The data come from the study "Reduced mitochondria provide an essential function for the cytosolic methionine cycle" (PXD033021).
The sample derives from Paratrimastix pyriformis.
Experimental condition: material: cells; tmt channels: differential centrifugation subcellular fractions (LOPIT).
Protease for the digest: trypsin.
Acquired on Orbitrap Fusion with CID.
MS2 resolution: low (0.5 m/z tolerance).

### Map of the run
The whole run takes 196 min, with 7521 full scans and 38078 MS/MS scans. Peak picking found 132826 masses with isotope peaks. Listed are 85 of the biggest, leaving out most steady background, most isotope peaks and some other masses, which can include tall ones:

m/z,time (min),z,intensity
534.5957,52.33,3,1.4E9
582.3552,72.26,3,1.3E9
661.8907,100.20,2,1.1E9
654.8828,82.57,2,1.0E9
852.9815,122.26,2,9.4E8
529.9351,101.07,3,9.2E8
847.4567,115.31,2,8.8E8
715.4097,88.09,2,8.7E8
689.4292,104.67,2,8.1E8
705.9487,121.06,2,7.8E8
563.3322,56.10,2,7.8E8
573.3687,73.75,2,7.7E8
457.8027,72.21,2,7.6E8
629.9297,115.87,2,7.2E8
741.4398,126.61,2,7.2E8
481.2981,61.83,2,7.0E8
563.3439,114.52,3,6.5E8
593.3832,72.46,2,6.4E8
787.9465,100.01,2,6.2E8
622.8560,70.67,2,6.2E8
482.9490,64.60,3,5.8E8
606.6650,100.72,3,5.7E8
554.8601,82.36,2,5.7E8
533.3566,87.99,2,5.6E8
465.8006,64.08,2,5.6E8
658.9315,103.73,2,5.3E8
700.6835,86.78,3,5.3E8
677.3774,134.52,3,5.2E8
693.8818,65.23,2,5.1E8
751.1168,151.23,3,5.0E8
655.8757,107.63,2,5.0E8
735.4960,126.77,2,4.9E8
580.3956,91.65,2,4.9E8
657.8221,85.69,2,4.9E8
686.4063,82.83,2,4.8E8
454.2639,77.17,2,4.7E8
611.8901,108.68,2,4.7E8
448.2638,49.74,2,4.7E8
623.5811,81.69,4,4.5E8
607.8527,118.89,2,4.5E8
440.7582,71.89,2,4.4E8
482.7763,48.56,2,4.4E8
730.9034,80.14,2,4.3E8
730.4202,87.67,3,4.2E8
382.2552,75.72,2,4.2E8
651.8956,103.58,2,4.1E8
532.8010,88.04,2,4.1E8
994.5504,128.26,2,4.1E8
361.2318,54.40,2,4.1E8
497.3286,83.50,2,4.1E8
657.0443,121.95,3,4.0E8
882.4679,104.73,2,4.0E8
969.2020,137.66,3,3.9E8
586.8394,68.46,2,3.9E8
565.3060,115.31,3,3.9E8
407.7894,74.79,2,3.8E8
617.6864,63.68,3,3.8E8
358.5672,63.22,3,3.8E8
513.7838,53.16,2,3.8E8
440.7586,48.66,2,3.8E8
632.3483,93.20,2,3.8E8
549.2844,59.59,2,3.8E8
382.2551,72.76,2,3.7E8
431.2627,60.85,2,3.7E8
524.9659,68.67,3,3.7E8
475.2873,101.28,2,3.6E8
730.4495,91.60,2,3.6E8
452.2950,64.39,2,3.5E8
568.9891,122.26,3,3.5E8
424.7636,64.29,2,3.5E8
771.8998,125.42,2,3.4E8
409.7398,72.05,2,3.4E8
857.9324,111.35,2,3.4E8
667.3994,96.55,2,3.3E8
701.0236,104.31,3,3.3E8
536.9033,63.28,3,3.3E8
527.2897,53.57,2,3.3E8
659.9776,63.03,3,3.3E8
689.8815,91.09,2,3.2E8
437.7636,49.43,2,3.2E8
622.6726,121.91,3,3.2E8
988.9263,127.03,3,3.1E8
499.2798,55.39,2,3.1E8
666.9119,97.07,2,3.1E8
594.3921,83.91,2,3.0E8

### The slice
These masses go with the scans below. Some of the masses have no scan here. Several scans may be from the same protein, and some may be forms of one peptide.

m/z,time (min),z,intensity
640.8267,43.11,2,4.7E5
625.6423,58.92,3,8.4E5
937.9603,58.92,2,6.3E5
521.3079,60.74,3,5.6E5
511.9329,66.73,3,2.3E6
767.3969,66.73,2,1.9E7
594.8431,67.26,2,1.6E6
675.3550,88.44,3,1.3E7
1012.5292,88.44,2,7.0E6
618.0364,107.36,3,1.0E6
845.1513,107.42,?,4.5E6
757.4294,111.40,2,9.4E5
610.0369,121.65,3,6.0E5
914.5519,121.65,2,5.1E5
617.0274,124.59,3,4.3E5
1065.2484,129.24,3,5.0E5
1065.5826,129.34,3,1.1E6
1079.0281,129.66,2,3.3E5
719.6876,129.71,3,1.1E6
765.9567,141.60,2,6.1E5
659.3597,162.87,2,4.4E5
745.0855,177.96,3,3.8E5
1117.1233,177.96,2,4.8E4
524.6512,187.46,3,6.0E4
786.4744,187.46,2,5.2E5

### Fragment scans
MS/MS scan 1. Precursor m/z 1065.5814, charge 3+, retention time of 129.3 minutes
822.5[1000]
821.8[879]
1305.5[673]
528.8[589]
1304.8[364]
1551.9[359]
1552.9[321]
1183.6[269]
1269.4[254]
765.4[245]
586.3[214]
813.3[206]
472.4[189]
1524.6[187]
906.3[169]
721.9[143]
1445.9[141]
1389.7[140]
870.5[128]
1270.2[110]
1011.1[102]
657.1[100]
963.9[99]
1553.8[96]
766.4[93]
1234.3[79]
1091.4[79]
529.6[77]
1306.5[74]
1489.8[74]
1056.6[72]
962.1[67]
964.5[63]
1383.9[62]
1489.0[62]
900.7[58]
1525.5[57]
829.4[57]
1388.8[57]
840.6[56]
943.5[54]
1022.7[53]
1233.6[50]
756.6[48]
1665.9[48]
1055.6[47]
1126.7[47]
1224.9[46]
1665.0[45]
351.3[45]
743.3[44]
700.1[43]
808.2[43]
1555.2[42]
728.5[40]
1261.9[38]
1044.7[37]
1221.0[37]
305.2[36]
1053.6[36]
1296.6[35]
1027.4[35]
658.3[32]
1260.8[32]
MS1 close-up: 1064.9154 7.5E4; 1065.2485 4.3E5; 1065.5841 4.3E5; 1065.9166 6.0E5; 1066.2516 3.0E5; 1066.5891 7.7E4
Top candidate: (tmt)-RNEATAAIPTSTSLPAPTTAALTAAPALSAQ with an M+1 precursor (confidence 0.99)
Source protein: GPR1/FUN34/yaaH family protein (PAPYR_6476, A0ABQ8UF80)
Fragment assignments: {"y3": 305.2, "b7 2+ or a2": 472.4, "b8 2+": 528.8, "y6": 586.3, "y7": 657.1, "b12 2+": 721.9, "y8": 728.5, "b13 2+": 765.4, "b14 2+": 822.5, "y9": 829.4, "b15 2+": 870.5, "b16 2+": 906.3, "b7": 943.5, "b19 2+": 1055.6, "b8": 1056.6, "b21 2+": 1126.7, "b22 2+": 1183.6, "b23 2+": 1233.6, "b24 2+": 1269.4, "b25 2+": 1304.8, "b27 2+": 1388.8, "b29 2+": 1489.0, "b30 2+": 1524.6, "y17": 1551.9, "y17 iso1": 1552.9, "y18": 1665.0, "y18 iso1": 1665.9}

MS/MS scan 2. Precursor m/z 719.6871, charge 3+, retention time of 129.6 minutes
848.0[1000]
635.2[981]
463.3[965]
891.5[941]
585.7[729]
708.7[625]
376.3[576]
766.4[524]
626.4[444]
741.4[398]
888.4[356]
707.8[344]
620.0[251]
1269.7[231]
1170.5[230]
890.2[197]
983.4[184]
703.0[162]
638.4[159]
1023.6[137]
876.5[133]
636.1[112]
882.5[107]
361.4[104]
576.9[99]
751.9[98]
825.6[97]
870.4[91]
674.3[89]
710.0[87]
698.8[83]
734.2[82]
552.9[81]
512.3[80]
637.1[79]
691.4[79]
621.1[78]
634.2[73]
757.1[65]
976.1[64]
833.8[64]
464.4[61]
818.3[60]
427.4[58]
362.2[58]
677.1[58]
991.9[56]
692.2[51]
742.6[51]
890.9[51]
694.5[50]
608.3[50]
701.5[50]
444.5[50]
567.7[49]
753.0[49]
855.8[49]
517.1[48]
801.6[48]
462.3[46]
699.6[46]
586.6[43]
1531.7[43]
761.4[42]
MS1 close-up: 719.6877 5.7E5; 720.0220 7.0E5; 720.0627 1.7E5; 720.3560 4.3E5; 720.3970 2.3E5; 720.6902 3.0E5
Top candidate: (tmt)-LDSESDFM(ox)VFDYSK(tmt) (confidence 0.99)
Source protein: Glucose-6-phosphate isomerase (GPI, A0SNW8)
Fragment assignments: {"y1": 376.3, "y2": 463.3, "y2 iso1": 464.4, "b7 2+": 512.3, "y7 2+": 567.7, "b8-H2O 2+": 576.9, "b8 2+": 585.7, "y3-H2O": 608.3, "y3": 626.4, "b9 2+": 635.2, "b4": 674.3, "y9 2+": 698.8, "b10 2+": 708.7, "y4": 741.4, "b5": 761.4, "b11 2+": 766.4, "b12 2+": 848.0, "b6": 876.5, "b13-H2O 2+": 882.5, "y5": 888.4, "b13 2+": 891.5, "b7": 1023.6, "b8": 1170.5, "b9": 1269.7, "b11": 1531.7}

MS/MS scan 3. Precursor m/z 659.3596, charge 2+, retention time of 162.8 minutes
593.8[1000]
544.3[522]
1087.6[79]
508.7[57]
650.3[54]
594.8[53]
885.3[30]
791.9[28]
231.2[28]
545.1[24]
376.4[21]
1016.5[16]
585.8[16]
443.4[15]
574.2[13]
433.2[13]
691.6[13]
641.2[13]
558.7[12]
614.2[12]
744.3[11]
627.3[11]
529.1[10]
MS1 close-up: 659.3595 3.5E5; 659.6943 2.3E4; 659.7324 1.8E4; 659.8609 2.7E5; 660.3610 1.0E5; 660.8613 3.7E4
Top candidate: (tmt)-NVMPDVMAVL (confidence 0.90)
Source protein: Glucose-6-phosphate isomerase (GPI, A0SNW8)
Fragment assignments: {"y2": 231.2, "y4": 433.2, "parent-H2O 2+": 650.3, "b6": 885.3, "b7": 1016.5, "b8": 1087.6}

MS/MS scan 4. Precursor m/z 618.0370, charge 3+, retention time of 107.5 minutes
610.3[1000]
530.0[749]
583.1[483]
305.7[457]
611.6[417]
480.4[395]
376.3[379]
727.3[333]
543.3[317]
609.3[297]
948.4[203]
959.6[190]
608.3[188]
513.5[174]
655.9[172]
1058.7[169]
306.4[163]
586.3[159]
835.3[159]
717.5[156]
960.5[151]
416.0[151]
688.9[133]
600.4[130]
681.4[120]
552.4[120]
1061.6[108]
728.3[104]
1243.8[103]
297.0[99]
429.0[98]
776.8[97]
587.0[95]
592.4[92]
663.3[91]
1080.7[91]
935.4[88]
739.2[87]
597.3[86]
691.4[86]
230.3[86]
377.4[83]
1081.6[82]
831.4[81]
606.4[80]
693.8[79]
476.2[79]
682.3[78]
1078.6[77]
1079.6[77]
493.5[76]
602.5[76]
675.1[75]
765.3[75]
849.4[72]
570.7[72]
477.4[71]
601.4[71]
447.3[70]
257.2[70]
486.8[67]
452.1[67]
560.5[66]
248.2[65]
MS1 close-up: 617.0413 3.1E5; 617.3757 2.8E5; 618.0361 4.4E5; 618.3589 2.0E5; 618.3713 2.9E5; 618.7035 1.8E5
Top candidate: (tmt)-LSASEIEVLAPHK(tmt) (confidence 0.99)
Source protein: Glucose-6-phosphate isomerase (GPI, A0SNW8)
Fragment assignments: {"y2 2+": 257.2, "y3 2+": 305.7, "y1": 376.3, "y1 iso1": 377.4, "b6 2+": 416.0, "y6 2+": 447.3, "b7 2+": 480.4, "y2": 513.5, "b8 2+": 530.0, "b9 2+": 586.3, "y3-H2O": 592.4, "y3": 610.3, "y4": 681.4, "b5": 717.5, "b12 2+": 739.2, "b7": 959.6, "b8": 1058.7}

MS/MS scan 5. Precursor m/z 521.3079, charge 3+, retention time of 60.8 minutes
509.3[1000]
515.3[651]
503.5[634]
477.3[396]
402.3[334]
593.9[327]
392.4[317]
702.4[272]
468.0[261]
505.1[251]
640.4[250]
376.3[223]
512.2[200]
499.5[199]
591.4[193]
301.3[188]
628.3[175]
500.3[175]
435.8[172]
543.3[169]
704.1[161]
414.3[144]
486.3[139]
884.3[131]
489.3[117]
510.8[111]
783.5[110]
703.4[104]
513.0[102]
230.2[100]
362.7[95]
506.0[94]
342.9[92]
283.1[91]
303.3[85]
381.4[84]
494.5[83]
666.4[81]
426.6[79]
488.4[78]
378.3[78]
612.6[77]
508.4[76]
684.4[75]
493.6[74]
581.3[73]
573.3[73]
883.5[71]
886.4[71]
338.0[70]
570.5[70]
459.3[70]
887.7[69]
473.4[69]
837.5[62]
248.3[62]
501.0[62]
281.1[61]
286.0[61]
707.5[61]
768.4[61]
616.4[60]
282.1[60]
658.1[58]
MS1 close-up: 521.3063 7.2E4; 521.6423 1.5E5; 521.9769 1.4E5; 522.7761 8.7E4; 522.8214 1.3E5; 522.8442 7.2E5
Top candidate: (tmt)-HFVAVSTNTK(tmt) (confidence 0.98)
Source protein: Glucose-6-phosphate isomerase (GPI, A0SNW8)
Fragment assignments: {"b4 2+": 342.9, "y1": 376.3, "b5 2+": 392.4, "b6 2+": 435.8, "y2-H2O": 459.3, "y2": 477.3, "b7 2+ or a2": 486.3, "parent-H2O 3+": 515.3, "b8 2+": 543.3, "y3-H2O": 573.3, "y3": 591.4, "b9 2+": 593.9, "b4-H2O": 666.4, "b4": 684.4, "b5": 783.5}

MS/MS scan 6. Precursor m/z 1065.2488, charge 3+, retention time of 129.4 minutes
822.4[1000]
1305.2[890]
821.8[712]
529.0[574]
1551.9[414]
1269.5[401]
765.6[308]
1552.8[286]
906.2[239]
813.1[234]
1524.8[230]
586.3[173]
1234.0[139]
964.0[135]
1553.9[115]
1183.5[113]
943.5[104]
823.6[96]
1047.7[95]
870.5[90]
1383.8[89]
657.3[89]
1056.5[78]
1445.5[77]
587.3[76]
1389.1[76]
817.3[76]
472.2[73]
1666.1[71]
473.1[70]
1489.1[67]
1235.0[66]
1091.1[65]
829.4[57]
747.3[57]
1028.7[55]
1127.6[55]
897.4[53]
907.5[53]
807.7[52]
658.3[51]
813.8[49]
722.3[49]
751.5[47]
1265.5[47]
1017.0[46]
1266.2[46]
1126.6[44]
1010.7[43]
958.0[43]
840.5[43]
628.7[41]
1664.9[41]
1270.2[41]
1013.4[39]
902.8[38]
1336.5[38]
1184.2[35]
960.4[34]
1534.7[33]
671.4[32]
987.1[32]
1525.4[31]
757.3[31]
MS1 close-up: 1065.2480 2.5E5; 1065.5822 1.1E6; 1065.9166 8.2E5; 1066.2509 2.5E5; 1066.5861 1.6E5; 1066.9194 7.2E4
Top candidate: (tmt)-RNEATAAIPTSTSLPAPTTAALTAAPALSAQ (confidence 0.99)
Source protein: GPR1/FUN34/yaaH family protein (PAPYR_6476, A0ABQ8UF80)
Fragment assignments: {"b8 2+": 529.0, "y6": 586.3, "y6 iso1": 587.3, "y7": 657.3, "b11 2+": 671.4, "b13 2+": 765.6, "b14-H2O 2+": 813.1, "b14 2+": 822.4, "y9": 829.4, "b15 2+": 870.5, "b16 2+": 906.2, "b7": 943.5, "y11": 1013.4, "b8": 1056.5, "b20 2+": 1091.1, "b21 2+": 1126.6, "b22 2+": 1183.5, "b23 2+": 1234.0, "b24 2+": 1269.5, "y15": 1383.8, "b28 2+": 1445.5, "b30 2+": 1524.8, "y17": 1551.9, "y17 iso1": 1552.8, "y18": 1664.9}

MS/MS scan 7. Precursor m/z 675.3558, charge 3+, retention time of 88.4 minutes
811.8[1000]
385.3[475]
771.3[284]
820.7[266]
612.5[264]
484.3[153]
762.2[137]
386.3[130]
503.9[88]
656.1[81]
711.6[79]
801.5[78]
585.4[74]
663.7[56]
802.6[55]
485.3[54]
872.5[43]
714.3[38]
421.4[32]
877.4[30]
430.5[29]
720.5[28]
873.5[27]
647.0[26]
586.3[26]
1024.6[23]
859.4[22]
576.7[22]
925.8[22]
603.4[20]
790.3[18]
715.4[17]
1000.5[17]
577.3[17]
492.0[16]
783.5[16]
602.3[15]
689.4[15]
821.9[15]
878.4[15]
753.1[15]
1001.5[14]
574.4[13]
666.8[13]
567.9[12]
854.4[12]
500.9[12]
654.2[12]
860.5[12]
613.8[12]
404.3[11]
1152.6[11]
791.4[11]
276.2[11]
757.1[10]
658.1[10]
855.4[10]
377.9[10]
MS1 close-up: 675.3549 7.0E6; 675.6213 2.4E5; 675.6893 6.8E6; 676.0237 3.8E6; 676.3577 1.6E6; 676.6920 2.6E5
Top candidate: (tmt)-SSPTSTSFQASETVPLR (confidence 0.99)
Source protein: GPR1/FUN34/yaaH family protein (PAPYR_6476, A0ABQ8UF80)
Fragment assignments: {"y3": 385.3, "y3 iso1": 386.3, "y4": 484.3, "y4 iso1": 485.3, "b8-H2O 2+": 503.9, "b9 2+": 576.7, "y5": 585.4, "y5 iso1": 586.3, "b10-H2O 2+": 603.4, "b10 2+": 612.5, "b11-H2O 2+": 647.0, "b11 2+": 656.1, "y6": 714.3, "y6 iso1": 715.4, "b12 2+": 720.5, "y14 2+ or b13-H2O 2+": 762.2, "b13 2+": 771.3, "y7": 801.5, "b14-H2O 2+": 811.8, "b14 2+": 820.7, "b7-H2O": 859.4, "b7-H2O iso1": 860.5, "y8": 872.5, "y8 iso1": 873.5, "b7": 877.4, "b7 iso1": 878.4, "b8": 1024.6, "b9": 1152.6}

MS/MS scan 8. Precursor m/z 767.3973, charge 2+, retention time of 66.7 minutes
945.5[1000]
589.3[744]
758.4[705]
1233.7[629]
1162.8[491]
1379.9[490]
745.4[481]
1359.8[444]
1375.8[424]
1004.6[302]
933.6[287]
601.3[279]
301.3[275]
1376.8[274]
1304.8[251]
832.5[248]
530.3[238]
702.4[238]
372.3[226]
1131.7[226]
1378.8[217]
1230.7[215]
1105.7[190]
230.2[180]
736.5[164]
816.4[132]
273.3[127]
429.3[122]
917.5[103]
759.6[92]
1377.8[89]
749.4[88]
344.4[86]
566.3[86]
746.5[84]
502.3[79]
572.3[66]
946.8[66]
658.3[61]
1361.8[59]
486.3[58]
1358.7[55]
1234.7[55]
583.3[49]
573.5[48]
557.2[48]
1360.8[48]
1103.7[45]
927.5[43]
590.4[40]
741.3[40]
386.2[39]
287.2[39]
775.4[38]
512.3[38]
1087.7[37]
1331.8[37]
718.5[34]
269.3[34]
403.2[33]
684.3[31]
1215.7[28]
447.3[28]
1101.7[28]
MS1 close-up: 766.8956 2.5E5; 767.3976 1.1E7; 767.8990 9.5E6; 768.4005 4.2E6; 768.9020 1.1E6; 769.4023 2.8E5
Top candidate: (tmt)-AAGTATGGEWVER (confidence 0.99)
Source protein: GPR1/FUN34/yaaH family protein (PAPYR_6476, A0ABQ8UF80)
Fragment assignments: {"a1": 273.3, "y2-NH3": 287.2, "b1": 301.3, "a2": 344.4, "b2": 372.3, "y3-NH3": 386.2, "y3": 403.2, "b3": 429.3, "b4-H2O": 512.3, "b4": 530.3, "y4-NH3": 572.3, "b5-H2O": 583.3, "y4": 589.3, "y4 iso1": 590.4, "b5": 601.3, "b6": 702.4, "y5": 718.5, "b7-H2O": 741.3, "parent-H2O 2+": 758.4, "y6": 775.4, "b8": 816.4, "y7": 832.5, "a9": 917.5, "b9-H2O": 927.5, "y8": 933.6, "b9": 945.5, "y9": 1004.6, "y10-H2O": 1087.7, "a10": 1103.7, "y10": 1105.7, "b10": 1131.7, "y11": 1162.8, "y12-H2O": 1215.7, "b11": 1230.7, "y12": 1233.7, "y12 iso1": 1234.7, "a12": 1331.8, "b12": 1359.8, "b12 iso1": 1360.8}

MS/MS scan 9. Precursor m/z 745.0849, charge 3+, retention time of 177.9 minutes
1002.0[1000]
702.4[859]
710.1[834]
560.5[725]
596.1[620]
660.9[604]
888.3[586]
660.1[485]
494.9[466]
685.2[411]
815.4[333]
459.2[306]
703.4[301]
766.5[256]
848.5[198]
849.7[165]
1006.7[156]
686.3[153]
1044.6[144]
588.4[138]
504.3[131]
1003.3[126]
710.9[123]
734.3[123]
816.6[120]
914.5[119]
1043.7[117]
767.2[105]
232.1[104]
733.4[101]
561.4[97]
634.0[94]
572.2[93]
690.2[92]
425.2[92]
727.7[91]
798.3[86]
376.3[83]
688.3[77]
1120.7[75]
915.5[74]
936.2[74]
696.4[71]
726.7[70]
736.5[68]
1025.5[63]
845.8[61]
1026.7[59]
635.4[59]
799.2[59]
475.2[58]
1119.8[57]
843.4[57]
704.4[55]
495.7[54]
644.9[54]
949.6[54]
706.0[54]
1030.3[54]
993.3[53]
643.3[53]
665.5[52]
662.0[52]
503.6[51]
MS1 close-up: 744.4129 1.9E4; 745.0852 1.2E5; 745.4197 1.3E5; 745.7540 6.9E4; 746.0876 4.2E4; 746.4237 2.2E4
Top candidate: (tmt)-GLTALYTGLAEVLNENLGR (confidence 0.99)
Source protein: GPR1/FUN34/yaaH family protein (PAPYR_6476, A0ABQ8UF80)
Fragment assignments: {"y2": 232.1, "y4": 459.2, "b9 2+": 560.5, "y5": 588.4, "b10 2+": 596.1, "y12-H2O 2+": 634.0, "b11 2+": 660.9, "y6": 702.4, "y6 iso1": 703.4, "b12 2+": 710.1, "y7": 815.4, "y7 iso1": 816.6, "b6": 848.5, "b15 2+": 888.3, "y8": 914.5, "y8 iso1": 915.5, "b16-H2O 2+": 936.2, "b7": 949.6, "b17 2+": 1002.0, "b8": 1006.7, "y9-H2O": 1025.5, "b9": 1119.8}

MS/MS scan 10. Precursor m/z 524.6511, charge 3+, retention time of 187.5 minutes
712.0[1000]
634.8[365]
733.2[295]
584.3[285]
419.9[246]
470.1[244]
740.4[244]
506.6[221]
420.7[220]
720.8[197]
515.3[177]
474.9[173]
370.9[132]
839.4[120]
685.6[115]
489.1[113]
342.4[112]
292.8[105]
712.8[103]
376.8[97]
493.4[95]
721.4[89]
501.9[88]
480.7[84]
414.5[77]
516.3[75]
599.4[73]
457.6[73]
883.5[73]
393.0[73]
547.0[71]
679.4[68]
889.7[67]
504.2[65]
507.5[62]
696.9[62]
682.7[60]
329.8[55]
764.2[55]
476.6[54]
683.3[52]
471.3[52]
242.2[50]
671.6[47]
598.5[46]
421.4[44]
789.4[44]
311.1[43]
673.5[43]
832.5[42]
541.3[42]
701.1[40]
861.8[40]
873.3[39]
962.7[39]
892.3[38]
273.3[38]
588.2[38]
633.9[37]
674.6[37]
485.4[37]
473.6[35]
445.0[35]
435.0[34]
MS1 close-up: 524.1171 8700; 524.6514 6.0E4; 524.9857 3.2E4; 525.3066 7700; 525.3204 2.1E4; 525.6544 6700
Top candidate: (tmt)-IAGLVGVVC(cam)GLTAL (confidence 0.90)
Source protein: GPR1/FUN34/yaaH family protein (PAPYR_6476, A0ABQ8UF80)
Fragment assignments: {"b4 2+": 292.8, "b5 2+": 342.4, "b6 2+": 370.9, "b8 2+": 470.1, "b4": 584.3, "b11 2+": 634.8, "b5": 683.3, "b12 2+": 685.6, "b13-H2O 2+": 712.0, "b13 2+": 720.8, "y7": 733.2, "b6": 740.4, "b7": 839.4}

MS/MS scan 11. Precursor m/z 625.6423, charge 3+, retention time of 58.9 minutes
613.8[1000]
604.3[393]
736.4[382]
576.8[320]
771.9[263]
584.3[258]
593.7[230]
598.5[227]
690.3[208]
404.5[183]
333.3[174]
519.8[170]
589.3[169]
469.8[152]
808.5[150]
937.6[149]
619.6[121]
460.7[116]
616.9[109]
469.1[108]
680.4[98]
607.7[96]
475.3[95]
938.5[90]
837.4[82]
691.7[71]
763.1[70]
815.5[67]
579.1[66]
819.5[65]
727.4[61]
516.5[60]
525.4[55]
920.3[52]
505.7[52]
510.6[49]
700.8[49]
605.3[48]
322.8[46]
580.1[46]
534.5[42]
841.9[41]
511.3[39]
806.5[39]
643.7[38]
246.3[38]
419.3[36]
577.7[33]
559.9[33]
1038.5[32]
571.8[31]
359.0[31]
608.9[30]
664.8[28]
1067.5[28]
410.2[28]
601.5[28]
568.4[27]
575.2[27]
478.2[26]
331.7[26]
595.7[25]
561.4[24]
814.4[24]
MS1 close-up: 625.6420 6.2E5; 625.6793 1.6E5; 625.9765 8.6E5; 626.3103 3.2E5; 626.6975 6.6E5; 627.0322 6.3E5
Top candidate: (tmt)-TFTTQETM(ox)TNAASAR (confidence 0.99)
Source protein: Glucose-6-phosphate isomerase (GPI, A0SNW8)
Fragment assignments: {"y2": 246.3, "y3": 333.3, "y8 2+": 419.3, "y9 2+": 469.8, "y5": 475.3, "b2": 478.2, "b7 2+": 519.8, "b3-H2O": 561.4, "b8-H2O 2+": 584.3, "y6": 589.3, "b8 2+": 593.7, "y11 2+": 598.5, "b4": 680.4, "y7 or y13-H2O 2+": 690.3, "b11 2+": 736.4, "b12 2+": 771.9, "b5": 808.5, "b13 2+": 815.5, "y8": 837.4, "b6": 937.6, "b7": 1038.5, "y10": 1067.5}

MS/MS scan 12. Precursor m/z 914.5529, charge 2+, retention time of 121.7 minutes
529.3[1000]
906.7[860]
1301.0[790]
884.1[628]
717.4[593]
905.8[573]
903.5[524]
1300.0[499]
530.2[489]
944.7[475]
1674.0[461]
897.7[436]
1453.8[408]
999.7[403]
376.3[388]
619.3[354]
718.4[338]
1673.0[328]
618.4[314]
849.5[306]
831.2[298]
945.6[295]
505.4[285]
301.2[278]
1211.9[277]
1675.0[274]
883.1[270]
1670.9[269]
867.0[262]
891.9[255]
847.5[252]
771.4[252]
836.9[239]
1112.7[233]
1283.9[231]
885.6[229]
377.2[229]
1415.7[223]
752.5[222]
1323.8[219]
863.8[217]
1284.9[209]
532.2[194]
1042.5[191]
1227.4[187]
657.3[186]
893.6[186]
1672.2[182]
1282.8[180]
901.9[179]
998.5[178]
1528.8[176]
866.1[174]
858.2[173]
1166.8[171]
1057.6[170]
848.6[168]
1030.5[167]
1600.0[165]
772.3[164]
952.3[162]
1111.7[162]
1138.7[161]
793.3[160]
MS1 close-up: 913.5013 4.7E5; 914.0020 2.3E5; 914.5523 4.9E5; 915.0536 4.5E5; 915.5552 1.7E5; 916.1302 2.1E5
Top candidate: (tmt)-ALDQNINIVLEK(tmt) (confidence 0.99)
Source protein: U6 snRNA-associated Sm-like protein LSm8 (LSM8, A0ABQ8UC49)
Fragment assignments: {"b1": 301.2, "y1": 376.3, "y2": 505.4, "b3": 529.3, "y3": 618.4, "b4": 657.3, "y4": 717.4, "y4 iso1": 718.4, "b5": 771.4, "parent-H2O 2+": 905.8, "y6": 944.7, "y6 iso1": 945.6, "b7": 998.5, "y7": 1057.6, "b8": 1111.7, "y9-NH3": 1282.8, "y9": 1300.0, "b10": 1323.8}

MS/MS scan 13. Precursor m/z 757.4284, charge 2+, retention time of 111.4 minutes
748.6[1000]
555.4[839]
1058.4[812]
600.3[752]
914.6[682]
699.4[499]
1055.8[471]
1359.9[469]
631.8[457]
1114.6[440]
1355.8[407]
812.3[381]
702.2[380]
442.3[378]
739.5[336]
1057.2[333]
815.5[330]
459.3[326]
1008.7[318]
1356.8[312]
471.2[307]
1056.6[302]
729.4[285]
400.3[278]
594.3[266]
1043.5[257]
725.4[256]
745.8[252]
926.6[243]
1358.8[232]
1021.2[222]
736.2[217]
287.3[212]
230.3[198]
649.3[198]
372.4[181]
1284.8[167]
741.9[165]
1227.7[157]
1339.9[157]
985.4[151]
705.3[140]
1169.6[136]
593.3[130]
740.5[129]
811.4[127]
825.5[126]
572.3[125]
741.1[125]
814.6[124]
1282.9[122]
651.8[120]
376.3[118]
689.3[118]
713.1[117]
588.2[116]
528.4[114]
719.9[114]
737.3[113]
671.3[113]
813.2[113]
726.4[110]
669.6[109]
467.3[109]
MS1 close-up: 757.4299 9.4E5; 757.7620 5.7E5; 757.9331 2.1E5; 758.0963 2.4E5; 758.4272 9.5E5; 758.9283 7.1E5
Compared with scan 9, this peptide measures about 719.39 Da lighter. Recurring here: scan 9's y4, y5, y6, y7 and y8. Shifted by that mass: that scan's b8 to 287.3 (b1 here), b9 to 400.3 (b2 here).
Top candidate: (tmt)-GLAEVLNENLGR (confidence 0.99)
Source protein: GPR1/FUN34/yaaH family protein (PAPYR_6476, A0ABQ8UF80)
Fragment assignments: {"b1": 287.3, "a2": 372.4, "b2": 400.3, "y4": 459.3, "b3": 471.2, "a4": 572.3, "y5": 588.2, "b4": 600.3, "a5": 671.3, "b5": 699.4, "y6": 702.2, "parent-H2O 2+": 748.6, "b6": 812.3, "b6 iso1": 813.2, "y7": 815.5, "y8": 914.6, "b7": 926.6, "y9": 1043.5, "b8": 1055.8, "b8 iso1": 1056.6, "y10": 1114.6, "b9": 1169.6, "y11": 1227.7, "b10": 1282.9, "b11": 1339.9}

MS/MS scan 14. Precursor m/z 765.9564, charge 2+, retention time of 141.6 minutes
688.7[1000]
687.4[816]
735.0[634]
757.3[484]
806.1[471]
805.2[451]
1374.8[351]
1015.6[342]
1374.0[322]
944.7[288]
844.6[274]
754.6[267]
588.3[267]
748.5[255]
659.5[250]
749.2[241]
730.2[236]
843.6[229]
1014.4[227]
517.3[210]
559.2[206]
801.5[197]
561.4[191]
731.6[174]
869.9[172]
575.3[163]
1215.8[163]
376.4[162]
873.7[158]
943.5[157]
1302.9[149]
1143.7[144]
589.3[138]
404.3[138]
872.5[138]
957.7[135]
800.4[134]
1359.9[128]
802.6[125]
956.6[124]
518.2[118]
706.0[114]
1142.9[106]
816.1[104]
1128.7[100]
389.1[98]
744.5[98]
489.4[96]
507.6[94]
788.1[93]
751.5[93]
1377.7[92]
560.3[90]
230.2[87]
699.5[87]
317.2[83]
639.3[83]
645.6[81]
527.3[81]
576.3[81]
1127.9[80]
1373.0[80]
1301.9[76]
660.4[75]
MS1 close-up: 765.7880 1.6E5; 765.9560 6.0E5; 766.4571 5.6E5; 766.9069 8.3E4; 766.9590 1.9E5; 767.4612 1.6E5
Top candidate: (tmt)-SSLAAALIGEITR (confidence 0.99)
Source protein: Multidrug resistance-associated protein (PAPYR_4685, A0ABQ8ULP3)
Fragment assignments: {"b1": 317.2, "a2": 376.4, "y3": 389.1, "b2": 404.3, "a3": 489.4, "b3": 517.3, "y5": 575.3, "y5 iso1": 576.3, "b4": 588.3, "b4 iso1": 589.3, "b5": 659.5, "b5 iso1": 660.4, "y6": 688.7, "parent-H2O 2+": 757.3, "y7": 801.5, "y7 iso1": 802.6, "b7": 843.6, "y8": 872.5, "y9": 943.5, "b8": 956.6, "y10": 1014.4, "y11": 1127.9, "b10": 1142.9}

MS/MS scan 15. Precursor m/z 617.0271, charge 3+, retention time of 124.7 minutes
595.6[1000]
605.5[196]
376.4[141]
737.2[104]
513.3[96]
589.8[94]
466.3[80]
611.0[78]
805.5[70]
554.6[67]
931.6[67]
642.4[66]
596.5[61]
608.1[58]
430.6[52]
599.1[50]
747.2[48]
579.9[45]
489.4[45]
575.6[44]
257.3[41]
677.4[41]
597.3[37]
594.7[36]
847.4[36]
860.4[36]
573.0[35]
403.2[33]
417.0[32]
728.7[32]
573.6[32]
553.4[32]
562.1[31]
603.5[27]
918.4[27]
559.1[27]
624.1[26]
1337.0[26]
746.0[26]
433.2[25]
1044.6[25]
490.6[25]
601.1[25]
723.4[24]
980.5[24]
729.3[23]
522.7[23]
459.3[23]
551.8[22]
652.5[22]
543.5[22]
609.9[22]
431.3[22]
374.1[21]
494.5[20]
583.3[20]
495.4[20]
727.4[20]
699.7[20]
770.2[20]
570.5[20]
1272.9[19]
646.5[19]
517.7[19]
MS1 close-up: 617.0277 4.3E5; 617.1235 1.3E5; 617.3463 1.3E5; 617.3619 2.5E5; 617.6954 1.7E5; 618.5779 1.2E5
Top candidate: (tmt)-SLGM(ox)LIALYEHK(tmt) (confidence 0.99)
Source protein: Glucose-6-phosphate isomerase (GPI, A0SNW8)
Fragment assignments: {"y2 2+": 257.3, "y1": 376.4, "a3": 459.3, "b7 2+": 466.3, "y2": 513.3, "y7 2+": 551.8, "b9-H2O 2+": 595.6, "y3": 642.4, "b11 2+": 737.2, "y4": 805.5, "y5": 918.4, "b7": 931.6, "b8": 1044.6}

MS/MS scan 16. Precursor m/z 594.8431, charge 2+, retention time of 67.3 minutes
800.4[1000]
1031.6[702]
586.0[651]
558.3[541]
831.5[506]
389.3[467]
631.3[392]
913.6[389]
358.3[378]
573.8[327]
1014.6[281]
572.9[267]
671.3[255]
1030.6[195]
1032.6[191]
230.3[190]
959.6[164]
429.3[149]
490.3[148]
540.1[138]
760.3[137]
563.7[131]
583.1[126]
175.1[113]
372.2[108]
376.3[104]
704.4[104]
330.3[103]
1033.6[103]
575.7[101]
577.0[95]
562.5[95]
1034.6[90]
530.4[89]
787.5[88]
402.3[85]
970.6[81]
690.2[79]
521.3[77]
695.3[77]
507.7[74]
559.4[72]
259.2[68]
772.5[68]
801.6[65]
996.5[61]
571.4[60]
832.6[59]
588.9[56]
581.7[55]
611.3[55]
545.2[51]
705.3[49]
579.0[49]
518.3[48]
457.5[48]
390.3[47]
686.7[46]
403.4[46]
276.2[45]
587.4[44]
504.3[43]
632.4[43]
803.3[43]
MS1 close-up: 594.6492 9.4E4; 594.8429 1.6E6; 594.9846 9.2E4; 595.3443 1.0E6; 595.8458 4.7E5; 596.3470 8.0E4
Top candidate: (tmt)-QAEIELTR (confidence 0.99)
Source protein: Meiosis-specific nuclear structural protein 1 (PAPYR_3544, A0ABQ8UR29)
Fragment assignments: {"y1": 175.1, "y2-NH3": 259.2, "y2": 276.2, "a1": 330.3, "b1": 358.3, "y3-NH3": 372.2, "y3": 389.3, "y3 iso1": 390.3, "b2": 429.3, "y4": 518.3, "a3": 530.4, "b3": 558.3, "b3 iso1": 559.4, "parent-H2O 2+": 586.0, "y5": 631.3, "y5 iso1": 632.4, "b4": 671.3, "y6": 760.3, "a5": 772.5, "b5": 800.4, "b5 iso1": 801.6, "y7": 831.5, "y7 iso1": 832.6, "b6": 913.6, "b7-H2O": 996.5, "b7": 1014.6}

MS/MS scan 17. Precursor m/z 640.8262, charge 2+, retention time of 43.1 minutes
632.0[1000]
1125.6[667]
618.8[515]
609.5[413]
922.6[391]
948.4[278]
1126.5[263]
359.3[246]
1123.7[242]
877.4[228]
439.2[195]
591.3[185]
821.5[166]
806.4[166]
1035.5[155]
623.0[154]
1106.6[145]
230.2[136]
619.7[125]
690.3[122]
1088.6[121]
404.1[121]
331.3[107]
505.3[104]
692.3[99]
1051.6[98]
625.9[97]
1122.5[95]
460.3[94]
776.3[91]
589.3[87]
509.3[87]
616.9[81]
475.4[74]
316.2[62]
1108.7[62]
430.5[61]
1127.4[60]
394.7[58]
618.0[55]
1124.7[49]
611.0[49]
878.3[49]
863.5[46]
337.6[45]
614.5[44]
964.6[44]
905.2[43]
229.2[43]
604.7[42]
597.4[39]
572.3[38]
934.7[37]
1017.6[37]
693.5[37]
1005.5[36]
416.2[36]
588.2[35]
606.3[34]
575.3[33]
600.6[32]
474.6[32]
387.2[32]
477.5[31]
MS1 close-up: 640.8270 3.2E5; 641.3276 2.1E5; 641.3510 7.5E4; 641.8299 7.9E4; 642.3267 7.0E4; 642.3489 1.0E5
Top candidate: (tmt)-ETMTNAASAR (confidence 0.99)
Source protein: Glucose-6-phosphate isomerase (GPI, A0SNW8)
Fragment assignments: {"y3-NH3": 316.2, "a1": 331.3, "b1": 359.3, "y4-NH3": 387.2, "y4": 404.1, "b2": 460.3, "y5": 475.4, "y6-NH3": 572.3, "y6": 589.3, "b3": 591.3, "parent-H2O 2+": 632.0, "y7": 690.3, "b4": 692.3, "b4 iso1": 693.5, "b5": 806.4, "y8": 821.5, "b6": 877.4, "b6 iso1": 878.3, "y9": 922.6, "b7": 948.4, "b8-H2O": 1017.6, "b8": 1035.5, "b9-H2O": 1088.6, "b9": 1106.6}

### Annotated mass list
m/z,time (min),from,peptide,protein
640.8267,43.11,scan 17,(tmt)-ETMTNAASAR,GPI
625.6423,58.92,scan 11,(tmt)-TFTTQETM(ox)TNAASAR,GPI
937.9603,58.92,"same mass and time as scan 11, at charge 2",(tmt)-TFTTQETM(ox)TNAASAR,GPI
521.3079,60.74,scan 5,(tmt)-HFVAVSTNTK(tmt),GPI
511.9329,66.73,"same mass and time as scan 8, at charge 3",(tmt)-AAGTATGGEWVER,GPR1/FUN34/yaaH family protein (A0ABQ8UF80)
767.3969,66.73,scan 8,(tmt)-AAGTATGGEWVER,GPR1/FUN34/yaaH family protein (A0ABQ8UF80)
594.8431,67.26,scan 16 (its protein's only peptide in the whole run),(tmt)-QAEIELTR,Meiosis-specific nuclear structural protein 1 (A0ABQ8UR29) (rests on one peptide)
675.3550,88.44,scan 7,(tmt)-SSPTSTSFQASETVPLR,GPR1/FUN34/yaaH family protein (A0ABQ8UF80)
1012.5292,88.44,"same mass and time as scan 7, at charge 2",(tmt)-SSPTSTSFQASETVPLR,GPR1/FUN34/yaaH family protein (A0ABQ8UF80)
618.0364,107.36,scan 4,(tmt)-LSASEIEVLAPHK(tmt),GPI
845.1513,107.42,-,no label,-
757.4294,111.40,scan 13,(tmt)-GLAEVLNENLGR,GPR1/FUN34/yaaH family protein (A0ABQ8UF80)
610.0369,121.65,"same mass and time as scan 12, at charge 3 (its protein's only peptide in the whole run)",(tmt)-ALDQNINIVLEK(tmt),LSM8 (rests on one peptide)
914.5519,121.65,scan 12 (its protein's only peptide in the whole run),(tmt)-ALDQNINIVLEK(tmt),LSM8 (rests on one peptide)
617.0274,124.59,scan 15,(tmt)-SLGM(ox)LIALYEHK(tmt),GPI
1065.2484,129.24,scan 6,(tmt)-RNEATAAIPTSTSLPAPTTAALTAAPALSAQ,GPR1/FUN34/yaaH family protein (A0ABQ8UF80)
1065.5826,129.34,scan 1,(tmt)-RNEATAAIPTSTSLPAPTTAALTAAPALSAQ with an M+1 precursor,GPR1/FUN34/yaaH family protein (A0ABQ8UF80)
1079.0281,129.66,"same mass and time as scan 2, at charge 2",(tmt)-LDSESDFM(ox)VFDYSK(tmt),GPI
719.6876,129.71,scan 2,(tmt)-LDSESDFM(ox)VFDYSK(tmt),GPI
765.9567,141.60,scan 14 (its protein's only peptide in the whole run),(tmt)-SSLAAALIGEITR,Multidrug resistance-associated protein (A0ABQ8ULP3) (rests on one peptide)
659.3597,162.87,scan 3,(tmt)-NVMPDVMAVL,GPI
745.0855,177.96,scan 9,(tmt)-GLTALYTGLAEVLNENLGR,GPR1/FUN34/yaaH family protein (A0ABQ8UF80)
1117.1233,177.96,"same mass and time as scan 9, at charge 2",(tmt)-GLTALYTGLAEVLNENLGR,GPR1/FUN34/yaaH family protein (A0ABQ8UF80)
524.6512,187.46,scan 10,(tmt)-IAGLVGVVC(cam)GLTAL,GPR1/FUN34/yaaH family protein (A0ABQ8UF80)
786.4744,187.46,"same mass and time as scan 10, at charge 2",(tmt)-IAGLVGVVC(cam)GLTAL,GPR1/FUN34/yaaH family protein (A0ABQ8UF80)

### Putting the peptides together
- Scans 1, 6, 7, 8, 9, 10 and 13: 6 peptides of GPR1/FUN34/yaaH family protein (PAPYR_6476, A0ABQ8UF80). These scans cover residues 149-189 and 227-274 of its 274 residues.
- Scans 2, 3, 4, 5, 11, 15 and 17: 7 peptides of Glucose-6-phosphate isomerase (GPI, A0SNW8). These scans cover residues 36-49, 109-118, 203-217, 233-242, 444-456 and 476-487 of its 548 residues.